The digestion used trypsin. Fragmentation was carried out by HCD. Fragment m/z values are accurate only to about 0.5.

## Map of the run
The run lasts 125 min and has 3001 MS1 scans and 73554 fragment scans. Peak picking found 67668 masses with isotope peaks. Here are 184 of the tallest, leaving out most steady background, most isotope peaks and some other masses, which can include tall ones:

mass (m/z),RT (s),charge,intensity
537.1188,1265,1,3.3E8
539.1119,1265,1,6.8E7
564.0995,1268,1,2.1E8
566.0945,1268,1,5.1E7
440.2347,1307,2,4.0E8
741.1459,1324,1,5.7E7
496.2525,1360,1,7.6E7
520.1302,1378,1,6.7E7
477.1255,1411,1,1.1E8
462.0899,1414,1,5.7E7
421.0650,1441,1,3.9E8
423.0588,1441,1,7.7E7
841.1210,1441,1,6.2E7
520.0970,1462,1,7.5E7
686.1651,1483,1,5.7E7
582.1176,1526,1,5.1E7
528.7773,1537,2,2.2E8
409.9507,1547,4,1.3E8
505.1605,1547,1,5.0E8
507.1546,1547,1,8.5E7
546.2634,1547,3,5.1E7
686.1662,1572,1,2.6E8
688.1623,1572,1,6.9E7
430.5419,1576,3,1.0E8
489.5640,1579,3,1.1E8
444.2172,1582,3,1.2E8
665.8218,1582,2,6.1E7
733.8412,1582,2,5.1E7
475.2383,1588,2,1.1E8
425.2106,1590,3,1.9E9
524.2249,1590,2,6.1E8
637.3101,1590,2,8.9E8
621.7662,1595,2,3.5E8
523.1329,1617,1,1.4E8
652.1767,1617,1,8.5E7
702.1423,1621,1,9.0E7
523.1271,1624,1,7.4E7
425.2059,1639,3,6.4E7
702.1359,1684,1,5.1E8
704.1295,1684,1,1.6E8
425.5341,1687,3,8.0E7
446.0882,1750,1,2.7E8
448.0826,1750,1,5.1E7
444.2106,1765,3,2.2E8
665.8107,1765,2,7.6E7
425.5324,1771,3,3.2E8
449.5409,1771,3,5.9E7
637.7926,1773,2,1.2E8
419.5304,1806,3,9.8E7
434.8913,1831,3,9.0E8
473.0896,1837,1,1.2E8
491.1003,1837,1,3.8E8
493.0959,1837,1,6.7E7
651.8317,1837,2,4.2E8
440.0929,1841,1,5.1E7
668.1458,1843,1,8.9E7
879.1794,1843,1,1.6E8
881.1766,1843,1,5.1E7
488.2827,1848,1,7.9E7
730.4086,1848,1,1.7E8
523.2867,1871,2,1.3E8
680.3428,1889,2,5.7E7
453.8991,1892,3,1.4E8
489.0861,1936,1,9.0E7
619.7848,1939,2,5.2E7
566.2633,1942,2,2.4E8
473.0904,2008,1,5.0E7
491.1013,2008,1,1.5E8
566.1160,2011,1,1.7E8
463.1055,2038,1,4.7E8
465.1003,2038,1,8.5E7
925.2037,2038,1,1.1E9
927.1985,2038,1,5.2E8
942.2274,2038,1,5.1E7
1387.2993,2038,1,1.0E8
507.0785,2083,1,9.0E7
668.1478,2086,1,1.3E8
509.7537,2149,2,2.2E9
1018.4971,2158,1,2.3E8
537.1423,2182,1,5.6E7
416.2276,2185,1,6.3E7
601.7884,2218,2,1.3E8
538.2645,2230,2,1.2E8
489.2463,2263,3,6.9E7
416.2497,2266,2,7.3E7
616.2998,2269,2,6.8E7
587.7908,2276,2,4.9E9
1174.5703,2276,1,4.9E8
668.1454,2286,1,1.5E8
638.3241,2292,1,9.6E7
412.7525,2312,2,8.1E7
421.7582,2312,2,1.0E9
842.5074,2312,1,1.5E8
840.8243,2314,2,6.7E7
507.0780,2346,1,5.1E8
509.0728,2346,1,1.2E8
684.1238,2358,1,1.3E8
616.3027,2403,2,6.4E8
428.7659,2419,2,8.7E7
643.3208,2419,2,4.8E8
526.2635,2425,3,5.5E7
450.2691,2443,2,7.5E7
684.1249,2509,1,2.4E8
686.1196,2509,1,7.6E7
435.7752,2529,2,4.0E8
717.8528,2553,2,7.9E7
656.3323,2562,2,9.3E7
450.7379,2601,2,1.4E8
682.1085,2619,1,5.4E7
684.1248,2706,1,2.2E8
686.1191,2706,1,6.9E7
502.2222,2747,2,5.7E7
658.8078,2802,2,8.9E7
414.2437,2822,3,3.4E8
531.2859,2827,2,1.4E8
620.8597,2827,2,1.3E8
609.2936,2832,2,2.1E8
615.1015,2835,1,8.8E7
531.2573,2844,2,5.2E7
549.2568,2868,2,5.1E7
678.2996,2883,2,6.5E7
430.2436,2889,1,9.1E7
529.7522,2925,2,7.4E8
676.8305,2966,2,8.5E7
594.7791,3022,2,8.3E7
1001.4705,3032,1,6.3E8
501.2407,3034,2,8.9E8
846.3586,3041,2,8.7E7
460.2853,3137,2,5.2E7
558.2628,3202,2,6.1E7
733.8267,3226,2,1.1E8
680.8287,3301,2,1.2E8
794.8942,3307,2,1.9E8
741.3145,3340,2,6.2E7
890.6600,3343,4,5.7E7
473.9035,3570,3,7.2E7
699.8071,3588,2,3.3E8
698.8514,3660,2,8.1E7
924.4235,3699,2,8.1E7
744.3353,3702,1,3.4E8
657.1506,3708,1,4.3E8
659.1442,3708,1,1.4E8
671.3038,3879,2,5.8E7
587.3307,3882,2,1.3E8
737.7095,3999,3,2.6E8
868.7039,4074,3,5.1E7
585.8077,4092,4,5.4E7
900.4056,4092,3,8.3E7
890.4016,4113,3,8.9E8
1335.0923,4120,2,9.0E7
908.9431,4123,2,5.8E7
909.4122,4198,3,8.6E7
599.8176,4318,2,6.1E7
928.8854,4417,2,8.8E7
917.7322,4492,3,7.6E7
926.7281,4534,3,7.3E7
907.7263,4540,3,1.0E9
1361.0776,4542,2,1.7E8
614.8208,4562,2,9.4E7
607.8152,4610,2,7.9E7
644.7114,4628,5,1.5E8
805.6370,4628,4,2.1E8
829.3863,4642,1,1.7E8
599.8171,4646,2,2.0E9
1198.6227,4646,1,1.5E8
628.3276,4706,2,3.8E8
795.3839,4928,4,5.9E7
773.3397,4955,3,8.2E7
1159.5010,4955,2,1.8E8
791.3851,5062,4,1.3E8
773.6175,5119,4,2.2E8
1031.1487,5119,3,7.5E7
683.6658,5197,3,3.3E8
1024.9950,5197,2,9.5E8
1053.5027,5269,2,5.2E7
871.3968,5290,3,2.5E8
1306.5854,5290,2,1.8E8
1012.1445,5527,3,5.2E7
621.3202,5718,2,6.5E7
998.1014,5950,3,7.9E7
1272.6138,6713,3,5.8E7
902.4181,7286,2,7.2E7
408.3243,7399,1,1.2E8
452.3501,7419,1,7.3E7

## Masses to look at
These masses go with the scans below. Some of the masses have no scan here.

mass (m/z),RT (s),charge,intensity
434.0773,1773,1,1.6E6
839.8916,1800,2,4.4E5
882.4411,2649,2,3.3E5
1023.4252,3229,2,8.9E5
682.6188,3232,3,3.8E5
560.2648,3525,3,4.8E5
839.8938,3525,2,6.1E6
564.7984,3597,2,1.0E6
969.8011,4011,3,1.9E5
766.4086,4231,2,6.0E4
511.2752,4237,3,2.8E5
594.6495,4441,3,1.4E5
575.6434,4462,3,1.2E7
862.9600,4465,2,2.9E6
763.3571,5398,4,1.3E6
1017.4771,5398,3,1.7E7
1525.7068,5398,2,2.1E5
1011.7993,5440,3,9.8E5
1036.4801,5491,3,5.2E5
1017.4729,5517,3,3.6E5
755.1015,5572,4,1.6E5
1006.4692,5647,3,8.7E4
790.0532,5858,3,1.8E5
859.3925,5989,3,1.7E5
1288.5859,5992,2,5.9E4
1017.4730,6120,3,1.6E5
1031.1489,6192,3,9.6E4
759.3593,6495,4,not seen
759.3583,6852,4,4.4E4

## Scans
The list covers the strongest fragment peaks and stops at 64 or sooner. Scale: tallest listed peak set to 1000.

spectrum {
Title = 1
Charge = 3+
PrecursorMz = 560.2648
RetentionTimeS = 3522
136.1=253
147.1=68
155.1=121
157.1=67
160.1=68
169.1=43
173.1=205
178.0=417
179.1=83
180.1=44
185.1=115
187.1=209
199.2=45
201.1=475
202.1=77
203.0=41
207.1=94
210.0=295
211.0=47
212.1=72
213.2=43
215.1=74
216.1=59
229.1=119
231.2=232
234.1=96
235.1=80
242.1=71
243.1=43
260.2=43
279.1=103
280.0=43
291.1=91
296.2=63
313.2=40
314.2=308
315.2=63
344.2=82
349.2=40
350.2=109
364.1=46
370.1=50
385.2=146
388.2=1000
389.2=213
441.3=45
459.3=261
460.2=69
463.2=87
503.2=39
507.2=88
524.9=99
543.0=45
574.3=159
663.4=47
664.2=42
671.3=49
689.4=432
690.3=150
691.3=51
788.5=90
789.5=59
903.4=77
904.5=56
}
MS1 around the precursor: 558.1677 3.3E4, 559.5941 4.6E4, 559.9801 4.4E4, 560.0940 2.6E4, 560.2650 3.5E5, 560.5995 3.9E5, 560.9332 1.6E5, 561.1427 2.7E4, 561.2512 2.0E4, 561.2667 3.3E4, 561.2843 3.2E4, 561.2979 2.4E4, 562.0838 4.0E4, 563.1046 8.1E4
Top hit: AELAYDLDVDDAPGSK, 99%
Annotated peaks: 147.1 = y1 | 234.1 = y2 | 291.1 = y3 | 388.2 = y4 | 459.3 = y5 | 574.3 = y6 | 689.4 = y7 | 788.5 = y8 | 903.4 = y9 | 201.1 = b2 | 314.2 = b3 | 385.2 = b4 | 663.4 = b6 | 441.3 = y5-H2O | 671.3 = y7-H2O | 296.2 = b3-H2O | 173.1 = a2 | 136.1 = imm. Y | 389.2 = y4 iso1 | 460.2 = y5 iso1 | 690.3 = y7 iso1 | 789.5 = y8 iso1 | 904.5 = y9 iso1

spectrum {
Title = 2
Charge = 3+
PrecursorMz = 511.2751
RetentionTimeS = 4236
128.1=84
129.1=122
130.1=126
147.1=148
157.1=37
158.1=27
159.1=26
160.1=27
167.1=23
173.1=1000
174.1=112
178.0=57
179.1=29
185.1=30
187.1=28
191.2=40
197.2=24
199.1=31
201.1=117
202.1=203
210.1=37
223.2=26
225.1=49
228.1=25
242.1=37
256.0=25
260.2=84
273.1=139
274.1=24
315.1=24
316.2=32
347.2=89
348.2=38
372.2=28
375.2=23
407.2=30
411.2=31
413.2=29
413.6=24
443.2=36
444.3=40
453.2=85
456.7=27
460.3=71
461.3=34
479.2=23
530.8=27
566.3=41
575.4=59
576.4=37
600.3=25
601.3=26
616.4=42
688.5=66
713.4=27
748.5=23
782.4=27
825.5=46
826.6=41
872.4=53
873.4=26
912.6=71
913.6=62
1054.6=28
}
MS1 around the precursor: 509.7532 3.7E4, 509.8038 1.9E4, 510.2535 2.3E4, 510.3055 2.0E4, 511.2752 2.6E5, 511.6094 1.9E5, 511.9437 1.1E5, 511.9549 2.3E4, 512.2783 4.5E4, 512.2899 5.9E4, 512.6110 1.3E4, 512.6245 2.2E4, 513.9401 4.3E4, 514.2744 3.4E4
Top hit: SISNAFSHIDISLK, 99%
Annotated peaks: 147.1 = y1 | 260.2 = y2 | 347.2 = y3 | 460.3 = y4 | 575.4 = y5 | 688.5 = y6 | 825.5 = y7 | 912.6 = y8 | 456.7 = y8 2+ | 201.1 = b2 | 479.2 = b9 2+ | 129.1 = y1-H2O | 130.1 = y1-NH3 | 173.1 = a2

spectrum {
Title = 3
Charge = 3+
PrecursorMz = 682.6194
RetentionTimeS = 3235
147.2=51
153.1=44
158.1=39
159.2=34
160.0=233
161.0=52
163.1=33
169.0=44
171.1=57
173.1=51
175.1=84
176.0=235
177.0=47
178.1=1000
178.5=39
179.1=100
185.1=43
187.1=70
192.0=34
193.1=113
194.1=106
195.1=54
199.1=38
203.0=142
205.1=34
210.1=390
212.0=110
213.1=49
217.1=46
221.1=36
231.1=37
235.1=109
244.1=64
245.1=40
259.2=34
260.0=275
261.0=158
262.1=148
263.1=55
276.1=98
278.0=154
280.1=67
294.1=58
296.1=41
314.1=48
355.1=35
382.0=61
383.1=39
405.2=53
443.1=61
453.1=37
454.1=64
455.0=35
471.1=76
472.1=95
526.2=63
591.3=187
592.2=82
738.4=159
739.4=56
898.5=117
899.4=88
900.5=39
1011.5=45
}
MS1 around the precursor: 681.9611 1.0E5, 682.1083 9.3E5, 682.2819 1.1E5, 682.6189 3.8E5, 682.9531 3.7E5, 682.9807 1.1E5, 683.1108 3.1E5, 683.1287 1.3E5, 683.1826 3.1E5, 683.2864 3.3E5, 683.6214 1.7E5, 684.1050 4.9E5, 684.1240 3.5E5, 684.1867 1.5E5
Top hit: ETC(+57.02)TPTDETLC(+57.02)FGEETR, 99%
Annotated peaks: 175.1 = y1 | 276.1 = y2 | 405.2 = y3 | 591.3 = y5 | 738.4 = y6 | 898.5 = y7 | 1011.5 = y8 | 231.1 = b2 | 158.1 = y1-NH3 | 259.2 = y2-NH3 | 203.0 = y3 2+ or a2 | 592.2 = y5 iso1 | 739.4 = y6 iso1

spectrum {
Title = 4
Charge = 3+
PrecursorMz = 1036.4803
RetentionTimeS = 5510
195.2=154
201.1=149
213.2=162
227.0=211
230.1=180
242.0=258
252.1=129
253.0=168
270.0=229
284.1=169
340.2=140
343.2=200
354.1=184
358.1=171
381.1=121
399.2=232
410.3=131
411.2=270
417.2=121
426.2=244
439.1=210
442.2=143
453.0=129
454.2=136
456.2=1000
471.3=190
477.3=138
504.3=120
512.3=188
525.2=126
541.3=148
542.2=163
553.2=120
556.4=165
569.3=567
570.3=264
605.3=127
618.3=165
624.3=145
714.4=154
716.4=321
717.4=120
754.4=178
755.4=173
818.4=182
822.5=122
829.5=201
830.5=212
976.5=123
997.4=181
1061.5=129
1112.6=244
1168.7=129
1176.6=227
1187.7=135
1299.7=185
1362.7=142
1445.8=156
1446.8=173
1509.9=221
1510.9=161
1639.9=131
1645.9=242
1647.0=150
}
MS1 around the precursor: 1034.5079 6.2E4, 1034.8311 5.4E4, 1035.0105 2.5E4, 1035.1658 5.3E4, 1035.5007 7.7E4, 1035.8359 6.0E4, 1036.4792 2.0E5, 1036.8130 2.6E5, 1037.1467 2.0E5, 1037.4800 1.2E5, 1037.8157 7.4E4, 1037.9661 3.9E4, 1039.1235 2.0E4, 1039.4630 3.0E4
Top hit: (+57.02)-DPEGLFLQDNIVAEFSVDENGHM(+15.99)SATAK, 75%; else anything else, 25%
Annotated peaks: 477.3 = y5 | 624.3 = y6 | 818.4 = y8 | 1061.5 = y10 | 1176.6 = y11 | 1362.7 = y13 | 270.0 = b2 | 399.2 = b3 | 456.2 = b4 | 569.3 = b5 | 716.4 = b6 | 829.5 = b7 | 1299.7 = b11 | 1445.8 = b26 2+ | 1187.7 = y22-H2O 2+ | 252.1 = b2-H2O | 1168.7 = b10-H2O | 381.1 = b3-H2O or y7 2+ | 541.3 = a5 or y15-H2O 3+ | 570.3 = b5 iso1 | 717.4 = b6 iso1

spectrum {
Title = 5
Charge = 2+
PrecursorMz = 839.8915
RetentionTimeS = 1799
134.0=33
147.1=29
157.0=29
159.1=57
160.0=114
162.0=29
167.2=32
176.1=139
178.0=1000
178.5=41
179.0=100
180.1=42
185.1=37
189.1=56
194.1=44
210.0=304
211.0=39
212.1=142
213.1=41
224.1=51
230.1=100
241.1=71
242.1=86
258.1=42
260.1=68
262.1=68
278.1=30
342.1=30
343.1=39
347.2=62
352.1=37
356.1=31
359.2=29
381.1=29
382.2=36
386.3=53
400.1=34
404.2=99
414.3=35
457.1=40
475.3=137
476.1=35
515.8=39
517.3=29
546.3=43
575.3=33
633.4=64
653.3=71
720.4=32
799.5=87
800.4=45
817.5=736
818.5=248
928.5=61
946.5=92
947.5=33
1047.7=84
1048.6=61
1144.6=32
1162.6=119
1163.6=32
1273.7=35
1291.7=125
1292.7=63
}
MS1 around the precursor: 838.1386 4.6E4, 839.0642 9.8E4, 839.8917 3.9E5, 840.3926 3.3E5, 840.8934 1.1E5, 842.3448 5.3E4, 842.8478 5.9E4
Top hit: GTTQEDTEPSSAAGSLK, 99%
Annotated peaks: 147.1 = y1 | 347.2 = y3 | 404.2 = y4 | 475.3 = y5 | 546.3 = y6 | 633.4 = y7 | 720.4 = y8 | 817.5 = y9 | 946.5 = y10 | 1047.7 = y11 | 1162.6 = y12 | 1291.7 = y13 | 159.1 = b2 | 517.3 = b5 | 386.3 = y4-H2O | 799.5 = y9-H2O | 928.5 = y10-H2O | 1144.6 = y12-H2O | 1273.7 = y13-H2O | 242.1 = b3-H2O | 818.5 = y9 iso1 | 947.5 = y10 iso1 | 1048.6 = y11 iso1 | 1163.6 = y12 iso1 | 1292.7 = y13 iso1

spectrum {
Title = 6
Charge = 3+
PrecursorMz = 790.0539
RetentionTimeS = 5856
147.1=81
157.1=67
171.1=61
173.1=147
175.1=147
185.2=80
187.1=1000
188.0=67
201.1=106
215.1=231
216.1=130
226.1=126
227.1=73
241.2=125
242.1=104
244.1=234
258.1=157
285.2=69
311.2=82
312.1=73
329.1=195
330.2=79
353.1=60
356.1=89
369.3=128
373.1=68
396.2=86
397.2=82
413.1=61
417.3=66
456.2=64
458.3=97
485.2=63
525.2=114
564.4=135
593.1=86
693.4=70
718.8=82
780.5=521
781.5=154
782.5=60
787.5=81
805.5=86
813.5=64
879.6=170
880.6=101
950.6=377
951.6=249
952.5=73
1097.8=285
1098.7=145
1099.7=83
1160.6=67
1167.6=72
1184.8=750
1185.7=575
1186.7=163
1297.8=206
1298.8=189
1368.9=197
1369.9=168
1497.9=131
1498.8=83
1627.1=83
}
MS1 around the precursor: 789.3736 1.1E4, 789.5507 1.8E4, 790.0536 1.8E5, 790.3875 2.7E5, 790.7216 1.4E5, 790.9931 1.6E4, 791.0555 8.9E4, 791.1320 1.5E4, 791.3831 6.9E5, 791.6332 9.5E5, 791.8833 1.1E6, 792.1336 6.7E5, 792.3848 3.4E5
Top hit: DVNEEGVQEALSFAVSEFNKR, 99%
Annotated peaks: 175.1 = y1 | 417.3 = y3 | 564.4 = y4 | 693.4 = y5 | 780.5 = y6 | 879.6 = y7 | 950.6 = y8 | 1297.8 = y11 | 1368.9 = y12 | 1497.9 = y13 | 813.5 = y14 2+ | 718.8 = y19 3+ | 215.1 = b2 | 329.1 = b3 | 458.3 = b4 | 157.1 = y1-H2O | 311.2 = b3-H2O | 187.1 = a2 | 593.1 = y10 2+ or b11 2+ | 1097.8 = y9 or b20 2+ | 1184.8 = y10 or b11 | 781.5 = y6 iso1 | 880.6 = y7 iso1 | 951.6 = y8 iso1 | 1298.8 = y11 iso1 | 1369.9 = y12 iso1 | 1498.8 = y13 iso1

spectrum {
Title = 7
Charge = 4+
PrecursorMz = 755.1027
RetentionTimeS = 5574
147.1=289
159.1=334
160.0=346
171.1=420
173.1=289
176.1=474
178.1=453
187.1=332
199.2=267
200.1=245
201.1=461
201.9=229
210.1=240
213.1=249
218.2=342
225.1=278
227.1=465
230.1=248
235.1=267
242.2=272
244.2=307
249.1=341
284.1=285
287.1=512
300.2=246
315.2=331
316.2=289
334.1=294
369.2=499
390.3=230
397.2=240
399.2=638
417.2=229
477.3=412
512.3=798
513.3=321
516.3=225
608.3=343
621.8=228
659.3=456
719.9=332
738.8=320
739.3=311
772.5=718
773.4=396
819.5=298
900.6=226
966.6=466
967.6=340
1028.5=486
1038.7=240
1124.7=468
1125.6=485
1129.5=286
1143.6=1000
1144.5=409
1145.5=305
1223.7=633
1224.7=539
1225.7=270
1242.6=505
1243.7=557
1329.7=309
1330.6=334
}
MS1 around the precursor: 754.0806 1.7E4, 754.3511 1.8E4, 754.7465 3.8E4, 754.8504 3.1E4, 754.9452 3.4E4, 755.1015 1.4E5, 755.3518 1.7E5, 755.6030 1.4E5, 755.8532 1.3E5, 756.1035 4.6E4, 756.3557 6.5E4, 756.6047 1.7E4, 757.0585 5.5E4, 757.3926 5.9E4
Top hit: DPEGLFLQDNIVAEFSVDEN(-17.03)GHMSATAK, 70%; else anything else, 30%
Annotated peaks: 147.1 = y1 | 218.2 = y2 | 390.3 = y4 | 477.3 = y5 | 608.3 = y6 | 1028.5 = y10 | 1143.6 = y11 | 1329.7 = y13 | 738.8 = y14 2+ | 213.1 = b2 | 399.2 = b4 | 512.3 = b5 | 659.3 = b6 | 772.5 = b7 | 900.6 = b8 | 1129.5 = b10 | 621.8 = y12 2+ or b11 2+ | 1242.6 = y12 or b11 | 513.3 = b5 iso1 | 773.4 = b7 iso1 | 1144.5 = y11 iso1

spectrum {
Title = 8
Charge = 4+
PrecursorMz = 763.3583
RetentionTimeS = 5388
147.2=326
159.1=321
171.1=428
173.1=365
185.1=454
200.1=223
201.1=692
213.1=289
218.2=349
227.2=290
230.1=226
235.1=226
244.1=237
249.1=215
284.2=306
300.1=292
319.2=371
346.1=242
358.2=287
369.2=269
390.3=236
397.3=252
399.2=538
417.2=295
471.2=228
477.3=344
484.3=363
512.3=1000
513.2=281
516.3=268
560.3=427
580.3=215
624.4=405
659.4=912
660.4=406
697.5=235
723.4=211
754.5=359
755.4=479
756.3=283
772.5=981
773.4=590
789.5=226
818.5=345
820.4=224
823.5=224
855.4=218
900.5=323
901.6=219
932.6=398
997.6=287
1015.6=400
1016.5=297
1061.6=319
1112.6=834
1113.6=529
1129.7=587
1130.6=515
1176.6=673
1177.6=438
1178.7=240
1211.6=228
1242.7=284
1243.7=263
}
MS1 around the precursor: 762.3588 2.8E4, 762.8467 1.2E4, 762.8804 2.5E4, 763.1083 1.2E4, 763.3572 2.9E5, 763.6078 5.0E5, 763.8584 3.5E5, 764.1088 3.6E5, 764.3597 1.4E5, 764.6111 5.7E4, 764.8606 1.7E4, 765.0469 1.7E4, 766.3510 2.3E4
Top hit: DPEGLFLQDNIVAEFSVDENGHM(+15.99)SATAK, 98%
Annotated peaks: 147.2 = y1 | 218.2 = y2 | 319.2 = y3 | 390.3 = y4 | 477.3 = y5 | 624.4 = y6 | 818.5 = y8 | 932.6 = y9 | 1061.6 = y10 | 1176.6 = y11 | 755.4 = y14 2+ | 855.4 = y16 2+ | 213.1 = b2 | 399.2 = b4 | 512.3 = b5 | 659.4 = b6 | 772.5 = b7 | 900.5 = b8 | 1015.6 = b9 | 1129.7 = b10 | 1242.7 = b11 | 754.5 = b7-H2O | 997.6 = b9-H2O | 1112.6 = b10-NH3 | 185.1 = a2 | 513.2 = b5 iso1 | 660.4 = b6 iso1 | 773.4 = b7 iso1 | 901.6 = b8 iso1 | 1016.5 = b9 iso1 | 1113.6 = b10-NH3 iso1 | 1130.6 = b10 iso1 | 1177.6 = y11 iso1 | 1243.7 = b11 iso1

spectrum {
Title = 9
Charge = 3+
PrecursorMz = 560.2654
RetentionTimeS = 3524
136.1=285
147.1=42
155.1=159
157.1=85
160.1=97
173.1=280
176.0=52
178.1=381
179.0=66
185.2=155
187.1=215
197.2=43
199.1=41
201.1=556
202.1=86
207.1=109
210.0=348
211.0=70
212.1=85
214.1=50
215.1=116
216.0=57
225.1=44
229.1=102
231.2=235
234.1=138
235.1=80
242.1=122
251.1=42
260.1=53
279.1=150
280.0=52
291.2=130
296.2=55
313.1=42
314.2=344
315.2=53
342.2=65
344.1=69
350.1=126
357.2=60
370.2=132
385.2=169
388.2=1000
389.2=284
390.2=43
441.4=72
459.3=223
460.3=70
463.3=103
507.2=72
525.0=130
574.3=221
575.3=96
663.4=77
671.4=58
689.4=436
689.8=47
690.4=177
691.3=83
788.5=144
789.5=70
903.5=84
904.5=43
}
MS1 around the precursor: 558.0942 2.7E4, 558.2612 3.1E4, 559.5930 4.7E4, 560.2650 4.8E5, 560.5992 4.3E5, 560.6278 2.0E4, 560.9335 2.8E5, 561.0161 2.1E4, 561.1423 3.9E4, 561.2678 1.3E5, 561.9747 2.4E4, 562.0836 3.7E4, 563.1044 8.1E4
Same precursor as scan 1 and at about the same time. Recurring here: that scan's y2, y3, y4, y5, y6, y7, y8 and y9.
Top hit: AELAYDLDVDDAPGSK, 99%
Annotated peaks: 147.1 = y1 | 234.1 = y2 | 291.2 = y3 | 388.2 = y4 | 459.3 = y5 | 574.3 = y6 | 689.4 = y7 | 788.5 = y8 | 903.5 = y9 | 201.1 = b2 | 314.2 = b3 | 385.2 = b4 | 663.4 = b6 | 370.2 = y4-H2O | 671.4 = y7-H2O | 296.2 = b3-H2O | 173.1 = a2 | 136.1 = imm. Y | 389.2 = y4 iso1 | 460.3 = y5 iso1 | 575.3 = y6 iso1 | 789.5 = y8 iso1 | 904.5 = y9 iso1

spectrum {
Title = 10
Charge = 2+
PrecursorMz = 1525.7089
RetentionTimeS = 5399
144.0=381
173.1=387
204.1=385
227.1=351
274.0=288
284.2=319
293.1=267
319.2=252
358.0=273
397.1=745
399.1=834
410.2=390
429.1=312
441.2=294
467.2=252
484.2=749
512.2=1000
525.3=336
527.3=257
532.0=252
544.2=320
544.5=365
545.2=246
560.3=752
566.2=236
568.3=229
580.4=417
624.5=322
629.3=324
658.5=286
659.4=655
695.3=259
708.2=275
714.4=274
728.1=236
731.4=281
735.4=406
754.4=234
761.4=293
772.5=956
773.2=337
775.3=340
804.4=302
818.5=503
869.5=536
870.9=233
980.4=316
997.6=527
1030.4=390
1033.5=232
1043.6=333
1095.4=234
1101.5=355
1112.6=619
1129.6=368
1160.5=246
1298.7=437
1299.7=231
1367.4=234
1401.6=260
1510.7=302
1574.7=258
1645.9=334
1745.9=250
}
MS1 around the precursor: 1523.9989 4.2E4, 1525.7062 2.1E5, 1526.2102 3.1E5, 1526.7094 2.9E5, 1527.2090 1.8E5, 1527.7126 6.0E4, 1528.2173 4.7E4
The same neutral mass as scan 8, at another charge and at about the same time. The peaks in common include that scan's b4, b5, b6, b7, b10, y3, y6 and y8.
Top hit: DPEGLFLQDNIVAEFSVDENGHM(+15.99)SATAK, 90%
Annotated peaks: 319.2 = y3 | 624.5 = y6 | 761.4 = y7 | 818.5 = y8 | 399.1 = b4 | 512.2 = b5 | 659.4 = b6 | 772.5 = b7 | 1129.6 = b10 | 754.4 = b7-H2O | 997.6 = b9-H2O | 1112.6 = b10-NH3

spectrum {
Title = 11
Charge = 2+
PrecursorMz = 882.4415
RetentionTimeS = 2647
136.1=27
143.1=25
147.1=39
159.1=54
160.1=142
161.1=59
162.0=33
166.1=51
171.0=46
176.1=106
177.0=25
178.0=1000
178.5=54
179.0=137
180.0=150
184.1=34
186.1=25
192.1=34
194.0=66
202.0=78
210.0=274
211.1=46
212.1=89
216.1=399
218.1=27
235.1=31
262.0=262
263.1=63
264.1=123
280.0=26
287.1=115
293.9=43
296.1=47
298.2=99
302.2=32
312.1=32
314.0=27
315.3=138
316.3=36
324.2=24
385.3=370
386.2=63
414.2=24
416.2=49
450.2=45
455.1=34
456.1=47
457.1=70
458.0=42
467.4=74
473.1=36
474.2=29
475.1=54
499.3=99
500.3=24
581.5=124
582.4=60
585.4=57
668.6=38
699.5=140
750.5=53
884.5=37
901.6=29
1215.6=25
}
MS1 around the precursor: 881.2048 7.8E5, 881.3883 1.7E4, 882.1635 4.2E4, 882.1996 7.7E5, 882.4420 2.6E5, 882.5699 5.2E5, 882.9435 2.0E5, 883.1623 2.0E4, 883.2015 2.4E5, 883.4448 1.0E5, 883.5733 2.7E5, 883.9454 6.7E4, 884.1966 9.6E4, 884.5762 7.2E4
Top hit: TGQYVGLSANQC(+57.02)AVPAK, 75%; else anything else, 25%
Annotated peaks: 147.1 = y1 | 218.1 = y2 | 315.3 = y3 | 414.2 = y4 | 1215.6 = y12 | 159.1 = b2 | 287.1 = b3 | 450.2 = b4 | 298.2 = y3-NH3 | 467.4 = y5-H2O | 136.1 = imm. Y

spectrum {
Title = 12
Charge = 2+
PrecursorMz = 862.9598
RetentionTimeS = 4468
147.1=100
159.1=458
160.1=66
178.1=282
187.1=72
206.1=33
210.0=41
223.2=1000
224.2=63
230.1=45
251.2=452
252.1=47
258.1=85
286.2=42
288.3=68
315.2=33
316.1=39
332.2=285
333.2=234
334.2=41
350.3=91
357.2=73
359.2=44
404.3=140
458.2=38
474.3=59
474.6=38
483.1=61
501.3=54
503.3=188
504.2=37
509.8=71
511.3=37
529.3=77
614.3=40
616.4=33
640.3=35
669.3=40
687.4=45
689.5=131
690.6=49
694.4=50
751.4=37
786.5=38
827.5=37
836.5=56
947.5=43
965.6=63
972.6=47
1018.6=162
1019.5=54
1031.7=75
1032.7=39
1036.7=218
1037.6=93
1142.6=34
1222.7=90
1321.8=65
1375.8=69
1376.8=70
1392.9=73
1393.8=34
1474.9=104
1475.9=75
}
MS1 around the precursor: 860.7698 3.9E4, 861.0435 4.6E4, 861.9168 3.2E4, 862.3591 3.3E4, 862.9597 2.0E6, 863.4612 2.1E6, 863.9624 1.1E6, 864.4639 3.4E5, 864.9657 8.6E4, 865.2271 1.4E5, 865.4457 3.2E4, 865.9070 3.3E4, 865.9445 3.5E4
Top hit: HIVSEQGITAWVAWK, 99%
Annotated peaks: 147.1 = y1 | 333.2 = y2 | 404.3 = y3 | 503.3 = y4 | 689.5 = y5 | 1031.7 = y9 | 1474.9 = y13 | 251.2 = b2 | 350.3 = b3 | 694.4 = b6 | 751.4 = b7 | 965.6 = b9 | 1036.7 = b10 | 1222.7 = b11 | 1321.8 = b12 | 1392.9 = b13 | 315.2 = y2-H2O | 1142.6 = y10-NH3 | 332.2 = b3-H2O | 947.5 = b9-H2O | 1018.6 = b10-H2O | 223.2 = a2 | 836.5 = a8 | 159.1 = imm. W | 504.2 = y4 iso1 | 690.6 = y5 iso1 | 1032.7 = y9 iso1 | 1037.6 = b10 iso1 | 1393.8 = b13 iso1 | 1475.9 = y13 iso1

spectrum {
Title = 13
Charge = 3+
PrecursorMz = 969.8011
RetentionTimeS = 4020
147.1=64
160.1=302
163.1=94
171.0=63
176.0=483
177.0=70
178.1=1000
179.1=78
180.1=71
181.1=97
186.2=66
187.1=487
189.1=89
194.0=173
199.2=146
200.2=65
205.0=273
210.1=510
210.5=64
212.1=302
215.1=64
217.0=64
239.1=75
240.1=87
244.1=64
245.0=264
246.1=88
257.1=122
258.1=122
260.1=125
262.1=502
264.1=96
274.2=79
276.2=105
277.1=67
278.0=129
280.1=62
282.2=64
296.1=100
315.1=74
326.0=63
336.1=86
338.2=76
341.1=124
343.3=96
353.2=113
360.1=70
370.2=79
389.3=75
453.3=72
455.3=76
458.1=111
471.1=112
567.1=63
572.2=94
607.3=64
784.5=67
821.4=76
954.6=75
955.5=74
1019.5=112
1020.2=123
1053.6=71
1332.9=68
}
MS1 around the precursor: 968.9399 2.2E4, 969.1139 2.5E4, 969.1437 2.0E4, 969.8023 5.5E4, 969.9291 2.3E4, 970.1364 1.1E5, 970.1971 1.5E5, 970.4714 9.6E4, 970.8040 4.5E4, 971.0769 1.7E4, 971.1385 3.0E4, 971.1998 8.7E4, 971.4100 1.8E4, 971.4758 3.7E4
Top hit: TLQQIASEPQDEHVDYVESYSVIEK, 90%
Annotated peaks: 147.1 = y1 | 276.2 = y2 | 389.3 = y3 | 245.0 = y4 2+ | 954.6 = y8 | 1053.6 = y9 | 784.5 = y13 2+ | 215.1 = b2 | 343.3 = b3 | 471.1 = b4 | 453.3 = b4-H2O | 187.1 = a2 | 315.1 = a3

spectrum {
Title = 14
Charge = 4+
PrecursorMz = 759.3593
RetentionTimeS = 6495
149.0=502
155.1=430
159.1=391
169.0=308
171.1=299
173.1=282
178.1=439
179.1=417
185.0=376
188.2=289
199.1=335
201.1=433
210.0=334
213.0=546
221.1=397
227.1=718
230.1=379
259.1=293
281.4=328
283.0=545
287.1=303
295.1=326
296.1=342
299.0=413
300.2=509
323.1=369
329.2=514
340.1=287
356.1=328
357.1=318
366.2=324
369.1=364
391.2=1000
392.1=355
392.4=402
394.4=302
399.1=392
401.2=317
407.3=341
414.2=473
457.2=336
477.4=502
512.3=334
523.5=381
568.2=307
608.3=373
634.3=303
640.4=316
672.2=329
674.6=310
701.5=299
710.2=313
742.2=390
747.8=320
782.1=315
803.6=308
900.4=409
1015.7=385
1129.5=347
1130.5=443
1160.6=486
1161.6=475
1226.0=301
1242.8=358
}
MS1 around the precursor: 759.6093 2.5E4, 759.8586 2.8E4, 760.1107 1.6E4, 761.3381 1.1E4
Compared with scan 10, this peptide measures about 16.00 Da lighter. Shared peaks include that scan's b4, b5 and b10. Shifted by that mass: scan 10's y6 to 608.3.
Top hit: DPEGLFLQDNIVAEFSVDENGHMSATAK, 90%
Annotated peaks: 477.4 = y5 | 608.3 = y6 | 1160.6 = y11 | 747.8 = y14 2+ | 213.0 = b2 | 399.1 = b4 | 512.3 = b5 | 900.4 = b8 | 1015.7 = b9 | 1129.5 = b10 | 1242.8 = b11 | 185.0 = a2

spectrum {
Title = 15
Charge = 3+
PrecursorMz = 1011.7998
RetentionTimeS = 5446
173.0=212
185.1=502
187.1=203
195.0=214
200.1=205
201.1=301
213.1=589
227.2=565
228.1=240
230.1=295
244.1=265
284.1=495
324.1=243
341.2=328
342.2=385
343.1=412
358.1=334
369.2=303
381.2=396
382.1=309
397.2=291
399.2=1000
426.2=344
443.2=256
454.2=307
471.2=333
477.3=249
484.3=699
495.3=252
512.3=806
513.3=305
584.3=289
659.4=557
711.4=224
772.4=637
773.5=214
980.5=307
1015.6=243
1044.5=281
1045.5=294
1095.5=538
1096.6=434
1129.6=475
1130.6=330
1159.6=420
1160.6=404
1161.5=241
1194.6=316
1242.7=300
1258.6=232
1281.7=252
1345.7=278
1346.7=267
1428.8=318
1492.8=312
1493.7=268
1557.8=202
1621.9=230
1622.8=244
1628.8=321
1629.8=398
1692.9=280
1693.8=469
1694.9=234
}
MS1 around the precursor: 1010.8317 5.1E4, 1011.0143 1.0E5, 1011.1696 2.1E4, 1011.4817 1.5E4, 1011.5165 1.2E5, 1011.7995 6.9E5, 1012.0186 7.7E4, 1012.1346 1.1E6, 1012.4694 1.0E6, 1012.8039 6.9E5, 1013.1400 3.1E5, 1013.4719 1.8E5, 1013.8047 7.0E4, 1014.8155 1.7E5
Relative to scan 10, this peptide measures about 17.03 Da lighter. Recurring here: scan 10's b4, b5, b6, b7 and b10.
Top hit: DPEGLFLQDNIVAEFSVDEN(-17.03)GHM(+15.99)SATAK, 60%; else anything else, 40%
Annotated peaks: 477.3 = y5 | 1044.5 = y10 | 1159.6 = y11 | 1258.6 = y12 | 1345.7 = y13 | 1492.8 = y14 | 1692.9 = y16 | 213.1 = b2 | 342.2 = b3 | 399.2 = b4 | 512.3 = b5 | 659.4 = b6 | 772.4 = b7 | 1015.6 = b9 | 1129.6 = b10 | 1242.7 = b11 | 195.0 = b2-H2O | 324.1 = b3-H2O | 495.3 = b5-NH3 | 185.1 = a2 | 200.1 = y2-H2O or b4 2+ | 381.2 = b4-H2O or y7 2+ | 513.3 = b5 iso1 | 773.5 = b7 iso1 | 1130.6 = b10 iso1 | 1493.7 = y14 iso1

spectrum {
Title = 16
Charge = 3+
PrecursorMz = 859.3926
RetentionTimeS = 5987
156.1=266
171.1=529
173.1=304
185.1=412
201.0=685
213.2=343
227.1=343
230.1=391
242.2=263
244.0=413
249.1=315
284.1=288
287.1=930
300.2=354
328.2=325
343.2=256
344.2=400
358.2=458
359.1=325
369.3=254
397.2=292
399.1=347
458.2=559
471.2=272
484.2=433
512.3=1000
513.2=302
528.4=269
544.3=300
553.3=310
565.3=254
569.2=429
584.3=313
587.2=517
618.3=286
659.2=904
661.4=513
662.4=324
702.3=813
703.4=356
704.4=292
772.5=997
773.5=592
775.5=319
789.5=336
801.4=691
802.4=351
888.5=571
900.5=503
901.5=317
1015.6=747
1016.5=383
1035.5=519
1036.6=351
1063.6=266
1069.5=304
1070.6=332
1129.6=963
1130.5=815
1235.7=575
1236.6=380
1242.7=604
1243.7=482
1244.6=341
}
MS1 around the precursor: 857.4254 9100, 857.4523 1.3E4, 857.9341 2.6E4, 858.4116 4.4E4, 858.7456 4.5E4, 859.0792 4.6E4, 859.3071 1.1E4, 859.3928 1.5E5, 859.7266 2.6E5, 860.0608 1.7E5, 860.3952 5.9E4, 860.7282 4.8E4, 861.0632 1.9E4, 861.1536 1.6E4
Compared with scan 14, the neutral mass is about 458.25 Da lighter. Recurring here: scan 14's b2, b5, b8, b9, b10 and b11. Moved by the same mass: that scan's y11 to 702.3 (y6 here).
Top hit: DPEGLFLQDNIVAEFSVDENGHM, 99%
Annotated peaks: 287.1 = y2 | 344.2 = y3 | 458.2 = y4 | 587.2 = y5 | 702.3 = y6 | 801.4 = y7 | 888.5 = y8 | 1035.5 = y9 | 1235.7 = y11 | 618.3 = y11 2+ | 213.2 = b2 | 512.3 = b5 | 772.5 = b7 | 900.5 = b8 | 1015.6 = b9 | 1129.6 = b10 | 565.3 = b10 2+ | 1242.7 = b11 | 185.1 = a2 | 513.2 = b5 iso1 | 703.4 = y6 iso1 | 773.5 = b7 iso1 | 802.4 = y7 iso1 | 901.5 = b8 iso1 | 1016.5 = b9 iso1 | 1036.6 = y9 iso1 | 1130.5 = b10 iso1 | 1236.6 = y11 iso1 | 1243.7 = b11 iso1

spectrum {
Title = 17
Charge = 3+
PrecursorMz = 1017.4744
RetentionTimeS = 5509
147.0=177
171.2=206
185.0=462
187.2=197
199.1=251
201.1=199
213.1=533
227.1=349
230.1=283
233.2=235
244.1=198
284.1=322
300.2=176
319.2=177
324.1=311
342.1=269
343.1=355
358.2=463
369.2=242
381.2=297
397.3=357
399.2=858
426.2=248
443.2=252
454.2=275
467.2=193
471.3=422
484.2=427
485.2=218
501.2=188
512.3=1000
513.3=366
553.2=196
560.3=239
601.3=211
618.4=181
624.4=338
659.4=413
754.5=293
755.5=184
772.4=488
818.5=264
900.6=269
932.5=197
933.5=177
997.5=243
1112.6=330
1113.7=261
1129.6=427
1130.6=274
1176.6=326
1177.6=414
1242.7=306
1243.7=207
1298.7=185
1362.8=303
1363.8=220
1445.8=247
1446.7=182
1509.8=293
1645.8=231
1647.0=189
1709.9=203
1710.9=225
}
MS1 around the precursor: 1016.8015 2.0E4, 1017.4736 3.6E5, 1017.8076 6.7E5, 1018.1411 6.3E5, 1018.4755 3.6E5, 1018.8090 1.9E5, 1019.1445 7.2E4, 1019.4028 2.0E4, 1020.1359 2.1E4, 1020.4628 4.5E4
Same neutral mass as scan 10, at another charge, but 2 min later. Shared peaks include that scan's b4, b5, b6, b7, b10, y3, y6 and y8.
Top hit: DPEGLFLQDNIVAEFSVDENGHM(+15.99)SATAK, 99%
Annotated peaks: 147.0 = y1 | 319.2 = y3 | 624.4 = y6 | 818.5 = y8 | 932.5 = y9 | 1176.6 = y11 | 1362.8 = y13 | 1509.8 = y14 | 1709.9 = y16 | 213.1 = b2 | 342.1 = b3 | 399.2 = b4 | 512.3 = b5 | 659.4 = b6 | 772.4 = b7 | 900.6 = b8 | 1129.6 = b10 | 1242.7 = b11 | 324.1 = b3-H2O | 754.5 = b7-H2O | 997.5 = b9-H2O | 185.0 = a2 | 381.2 = b4-H2O or y7 2+ | 513.3 = b5 iso1 | 1130.6 = b10 iso1 | 1243.7 = b11 iso1 | 1363.8 = y13 iso1 | 1710.9 = y16 iso1

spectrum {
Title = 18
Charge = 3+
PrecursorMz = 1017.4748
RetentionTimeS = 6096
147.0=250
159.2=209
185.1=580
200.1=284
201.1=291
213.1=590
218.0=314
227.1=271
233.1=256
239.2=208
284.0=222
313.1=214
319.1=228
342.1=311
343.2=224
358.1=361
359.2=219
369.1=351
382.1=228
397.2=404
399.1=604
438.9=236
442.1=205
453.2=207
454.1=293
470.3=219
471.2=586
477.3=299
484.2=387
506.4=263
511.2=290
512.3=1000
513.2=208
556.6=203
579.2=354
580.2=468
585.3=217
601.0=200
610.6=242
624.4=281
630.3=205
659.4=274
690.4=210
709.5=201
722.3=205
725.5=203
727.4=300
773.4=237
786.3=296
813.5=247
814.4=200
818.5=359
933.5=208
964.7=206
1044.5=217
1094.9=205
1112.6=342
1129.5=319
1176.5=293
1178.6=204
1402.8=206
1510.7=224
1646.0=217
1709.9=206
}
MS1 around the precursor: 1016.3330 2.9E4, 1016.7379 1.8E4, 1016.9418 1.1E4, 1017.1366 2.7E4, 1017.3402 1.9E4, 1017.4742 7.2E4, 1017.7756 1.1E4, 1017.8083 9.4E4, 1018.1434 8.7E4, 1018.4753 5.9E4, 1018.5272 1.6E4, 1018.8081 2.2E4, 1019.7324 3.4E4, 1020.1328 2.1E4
Same neutral mass as scan 10, at another charge, but 12 min later. The peaks in common include scan 10's b4, b5, b6, b10, y3, y6 and y8.
Top hit: DPEGLFLQDNIVAEFSVDENGHM(+15.99)SATAK, 98%
Annotated peaks: 218.0 = y2 | 319.1 = y3 | 477.3 = y5 | 239.2 = y5 2+ | 624.4 = y6 | 818.5 = y8 | 1176.5 = y11 | 1709.9 = y16 | 213.1 = b2 | 342.1 = b3 | 399.1 = b4 | 512.3 = b5 | 659.4 = b6 | 1129.5 = b10 | 201.1 = y2-NH3 | 1044.5 = y10-NH3 | 1112.6 = b10-NH3 | 185.1 = a2 | 200.1 = y2-H2O or b4 2+ | 513.2 = b5 iso1

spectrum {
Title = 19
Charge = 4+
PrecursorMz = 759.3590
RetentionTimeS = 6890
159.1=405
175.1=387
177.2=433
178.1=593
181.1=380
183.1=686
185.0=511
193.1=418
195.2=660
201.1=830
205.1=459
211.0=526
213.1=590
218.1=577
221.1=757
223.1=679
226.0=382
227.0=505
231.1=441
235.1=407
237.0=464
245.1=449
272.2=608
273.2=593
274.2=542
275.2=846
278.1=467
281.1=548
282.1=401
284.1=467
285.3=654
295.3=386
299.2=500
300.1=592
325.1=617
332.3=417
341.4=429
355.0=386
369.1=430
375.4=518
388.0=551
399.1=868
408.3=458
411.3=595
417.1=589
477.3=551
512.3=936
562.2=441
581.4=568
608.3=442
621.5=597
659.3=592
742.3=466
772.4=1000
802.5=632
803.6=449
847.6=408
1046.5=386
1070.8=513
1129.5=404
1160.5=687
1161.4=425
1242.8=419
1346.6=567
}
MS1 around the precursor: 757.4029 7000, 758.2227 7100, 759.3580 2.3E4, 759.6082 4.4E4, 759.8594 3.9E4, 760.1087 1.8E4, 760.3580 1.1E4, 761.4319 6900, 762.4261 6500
Same precursor as scan 14, but 7 min later. The peaks in common include scan 14's b2, b4, b5, b10, y5, y6 and y11.
Top hit: DPEGLFLQDNIVAEFSVDENGHMSATAK, 99%
Annotated peaks: 218.1 = y2 | 477.3 = y5 | 608.3 = y6 | 802.5 = y8 | 1160.5 = y11 | 1346.6 = y13 | 847.6 = y16 2+ | 213.1 = b2 | 399.1 = b4 | 512.3 = b5 | 659.3 = b6 | 772.4 = b7 | 1129.5 = b10 | 185.0 = a2 | 1161.4 = y11 iso1

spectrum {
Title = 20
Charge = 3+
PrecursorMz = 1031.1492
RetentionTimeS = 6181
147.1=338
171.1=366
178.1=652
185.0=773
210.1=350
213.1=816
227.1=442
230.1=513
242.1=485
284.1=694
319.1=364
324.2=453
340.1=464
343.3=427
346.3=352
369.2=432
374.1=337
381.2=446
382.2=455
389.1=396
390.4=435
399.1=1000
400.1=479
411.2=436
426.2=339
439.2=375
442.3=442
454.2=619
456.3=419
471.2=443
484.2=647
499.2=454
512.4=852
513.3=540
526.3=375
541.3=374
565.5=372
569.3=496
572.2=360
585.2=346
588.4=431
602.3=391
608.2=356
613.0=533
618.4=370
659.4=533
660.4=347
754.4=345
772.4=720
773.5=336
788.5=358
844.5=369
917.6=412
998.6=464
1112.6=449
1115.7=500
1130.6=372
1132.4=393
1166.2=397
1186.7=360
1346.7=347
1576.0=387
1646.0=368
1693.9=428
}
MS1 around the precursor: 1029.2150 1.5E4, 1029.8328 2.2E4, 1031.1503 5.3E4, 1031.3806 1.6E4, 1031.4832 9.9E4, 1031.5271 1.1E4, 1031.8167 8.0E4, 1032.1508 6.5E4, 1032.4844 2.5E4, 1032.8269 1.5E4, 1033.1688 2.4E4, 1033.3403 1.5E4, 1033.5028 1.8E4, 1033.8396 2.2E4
Top hit: no reliable match

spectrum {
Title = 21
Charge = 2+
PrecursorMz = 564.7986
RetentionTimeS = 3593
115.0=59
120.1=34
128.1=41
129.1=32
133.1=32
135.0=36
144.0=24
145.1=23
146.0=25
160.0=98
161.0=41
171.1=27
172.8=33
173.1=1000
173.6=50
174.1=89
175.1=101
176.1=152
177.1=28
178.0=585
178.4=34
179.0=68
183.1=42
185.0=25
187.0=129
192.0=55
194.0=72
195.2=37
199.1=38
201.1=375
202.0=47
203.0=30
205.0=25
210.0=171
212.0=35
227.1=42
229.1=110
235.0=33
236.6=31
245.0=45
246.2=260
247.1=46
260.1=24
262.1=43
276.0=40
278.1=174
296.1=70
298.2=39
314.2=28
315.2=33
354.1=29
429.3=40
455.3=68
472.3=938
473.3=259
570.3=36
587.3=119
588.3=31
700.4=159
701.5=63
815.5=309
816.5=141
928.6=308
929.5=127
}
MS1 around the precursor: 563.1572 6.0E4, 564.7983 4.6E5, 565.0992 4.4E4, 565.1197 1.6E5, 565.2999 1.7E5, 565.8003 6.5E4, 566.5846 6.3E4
Top hit: SILDIDPEAR, 99%
Annotated peaks: 175.1 = y1 | 246.2 = y2 | 472.3 = y4 | 587.3 = y5 | 700.4 = y6 | 815.5 = y7 | 928.6 = y8 | 201.1 = b2 | 314.2 = b3 | 429.3 = b4 | 229.1 = y2-NH3 | 455.3 = y4-NH3 | 570.3 = y5-NH3 | 183.1 = b2-H2O | 173.1 = a2 | 473.3 = y4 iso1 | 588.3 = y5 iso1 | 701.5 = y6 iso1 | 816.5 = y7 iso1 | 929.5 = y8 iso1

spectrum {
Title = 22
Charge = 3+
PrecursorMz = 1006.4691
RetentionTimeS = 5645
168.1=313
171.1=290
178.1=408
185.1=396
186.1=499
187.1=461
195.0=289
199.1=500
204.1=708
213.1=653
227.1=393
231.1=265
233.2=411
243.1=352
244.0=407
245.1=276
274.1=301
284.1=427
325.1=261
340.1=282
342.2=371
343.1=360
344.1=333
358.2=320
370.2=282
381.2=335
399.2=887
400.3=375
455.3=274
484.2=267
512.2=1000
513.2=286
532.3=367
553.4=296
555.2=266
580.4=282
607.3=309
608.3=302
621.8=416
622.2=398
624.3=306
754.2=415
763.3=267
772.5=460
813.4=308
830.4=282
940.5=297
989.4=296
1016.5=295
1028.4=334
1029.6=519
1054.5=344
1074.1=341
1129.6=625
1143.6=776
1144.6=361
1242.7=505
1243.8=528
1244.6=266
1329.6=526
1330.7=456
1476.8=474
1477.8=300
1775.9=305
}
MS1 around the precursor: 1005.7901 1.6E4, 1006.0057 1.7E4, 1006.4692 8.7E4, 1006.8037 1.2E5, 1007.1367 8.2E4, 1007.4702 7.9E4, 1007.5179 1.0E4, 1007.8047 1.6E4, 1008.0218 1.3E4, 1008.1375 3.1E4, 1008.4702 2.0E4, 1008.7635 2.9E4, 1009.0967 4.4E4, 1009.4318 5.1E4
Top hit: DPEGLFLQDNIVAEFSVDEN(-17.03)GHMSATAK, 35%; else anything else, 65%
Annotated peaks: 1028.4 = y10 | 1143.6 = y11 | 1329.6 = y13 | 1476.8 = y14 | 213.1 = b2 | 342.2 = b3 | 399.2 = b4 | 512.2 = b5 | 772.5 = b7 | 1129.6 = b10 | 325.1 = b3-NH3 | 381.2 = b4-H2O | 185.1 = a2 | 484.2 = a5 | 1242.7 = b11 or y12 | 1775.9 = b16 or y17 | 513.2 = b5 iso1 | 1144.6 = y11 iso1 | 1330.7 = y13 iso1 | 1477.8 = y14 iso1

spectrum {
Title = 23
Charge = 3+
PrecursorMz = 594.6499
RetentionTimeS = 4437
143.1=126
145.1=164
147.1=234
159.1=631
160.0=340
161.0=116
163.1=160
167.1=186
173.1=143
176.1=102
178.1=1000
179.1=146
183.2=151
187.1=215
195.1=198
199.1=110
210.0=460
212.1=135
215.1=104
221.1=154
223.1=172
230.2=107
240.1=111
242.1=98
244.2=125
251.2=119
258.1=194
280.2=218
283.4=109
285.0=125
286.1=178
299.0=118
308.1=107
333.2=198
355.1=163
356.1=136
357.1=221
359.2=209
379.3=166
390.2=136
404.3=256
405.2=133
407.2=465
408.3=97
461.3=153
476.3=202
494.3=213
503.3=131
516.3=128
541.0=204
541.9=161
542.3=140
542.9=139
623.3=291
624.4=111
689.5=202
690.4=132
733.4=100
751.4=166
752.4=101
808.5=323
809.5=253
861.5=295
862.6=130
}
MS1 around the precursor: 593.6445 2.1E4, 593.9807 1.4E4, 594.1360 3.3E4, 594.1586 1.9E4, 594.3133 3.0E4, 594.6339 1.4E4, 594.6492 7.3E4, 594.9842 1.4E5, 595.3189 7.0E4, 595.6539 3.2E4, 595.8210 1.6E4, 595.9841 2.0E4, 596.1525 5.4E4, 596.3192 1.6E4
Against scan 12, this peptide measures about 57.02 Da heavier. Shared peaks include scan 12's y1, y2, y3, y4 and y5. Moved by the same mass: scan 12's b2 to 308.1, b3 to 407.2, b6 to 751.4, b7 to 808.5.
Top hit: (+57.02)-HIVSEQGITAWVAWK, 70%; else anything else, 30%
Annotated peaks: 147.1 = y1 | 333.2 = y2 | 404.3 = y3 | 503.3 = y4 | 689.5 = y5 | 861.5 = y7 | 516.3 = y9 2+ | 195.1 = b1 | 308.1 = b2 | 407.2 = b3 | 494.3 = b4 | 623.3 = b5 | 751.4 = b6 | 808.5 = b7 | 461.3 = b8 2+ | 733.4 = b6-H2O | 280.2 = a2 | 167.1 = a1 or y2 2+ | 159.1 = imm. W | 408.3 = b3 iso1 | 624.4 = b5 iso1 | 752.4 = b6 iso1 | 862.6 = y7 iso1

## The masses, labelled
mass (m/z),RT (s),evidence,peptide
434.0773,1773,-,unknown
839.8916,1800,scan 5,GTTQEDTEPSSAAGSLK
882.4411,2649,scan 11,TGQYVGLSANQC(+57.02)AVPAK (uncertain)
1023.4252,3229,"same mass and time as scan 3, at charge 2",ETC(+57.02)TPTDETLC(+57.02)FGEETR
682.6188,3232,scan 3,ETC(+57.02)TPTDETLC(+57.02)FGEETR
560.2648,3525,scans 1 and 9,AELAYDLDVDDAPGSK
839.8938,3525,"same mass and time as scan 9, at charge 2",AELAYDLDVDDAPGSK
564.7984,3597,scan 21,SILDIDPEAR
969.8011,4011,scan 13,TLQQIASEPQDEHVDYVESYSVIEK
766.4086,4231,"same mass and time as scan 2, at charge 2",SISNAFSHIDISLK
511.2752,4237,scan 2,SISNAFSHIDISLK
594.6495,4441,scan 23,(+57.02)-HIVSEQGITAWVAWK (uncertain)
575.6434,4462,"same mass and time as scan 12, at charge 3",HIVSEQGITAWVAWK
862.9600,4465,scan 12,HIVSEQGITAWVAWK
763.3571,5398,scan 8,DPEGLFLQDNIVAEFSVDENGHM(+15.99)SATAK
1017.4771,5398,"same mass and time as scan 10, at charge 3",DPEGLFLQDNIVAEFSVDENGHM(+15.99)SATAK
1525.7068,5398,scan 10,DPEGLFLQDNIVAEFSVDENGHM(+15.99)SATAK
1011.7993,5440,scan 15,DPEGLFLQDNIVAEFSVDEN(-17.03)GHM(+15.99)SATAK (uncertain)
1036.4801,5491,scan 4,(+57.02)-DPEGLFLQDNIVAEFSVDENGHM(+15.99)SATAK (uncertain)
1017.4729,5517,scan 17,DPEGLFLQDNIVAEFSVDENGHM(+15.99)SATAK
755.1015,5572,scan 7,DPEGLFLQDNIVAEFSVDEN(-17.03)GHMSATAK (uncertain)
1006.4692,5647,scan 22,DPEGLFLQDNIVAEFSVDEN(-17.03)GHMSATAK (only a guess)
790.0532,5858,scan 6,DVNEEGVQEALSFAVSEFNKR
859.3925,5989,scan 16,DPEGLFLQDNIVAEFSVDENGHM
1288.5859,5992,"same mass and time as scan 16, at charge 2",DPEGLFLQDNIVAEFSVDENGHM
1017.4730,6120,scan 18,DPEGLFLQDNIVAEFSVDENGHM(+15.99)SATAK
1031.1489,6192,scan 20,unknown
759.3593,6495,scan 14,DPEGLFLQDNIVAEFSVDENGHMSATAK
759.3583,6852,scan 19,DPEGLFLQDNIVAEFSVDENGHMSATAK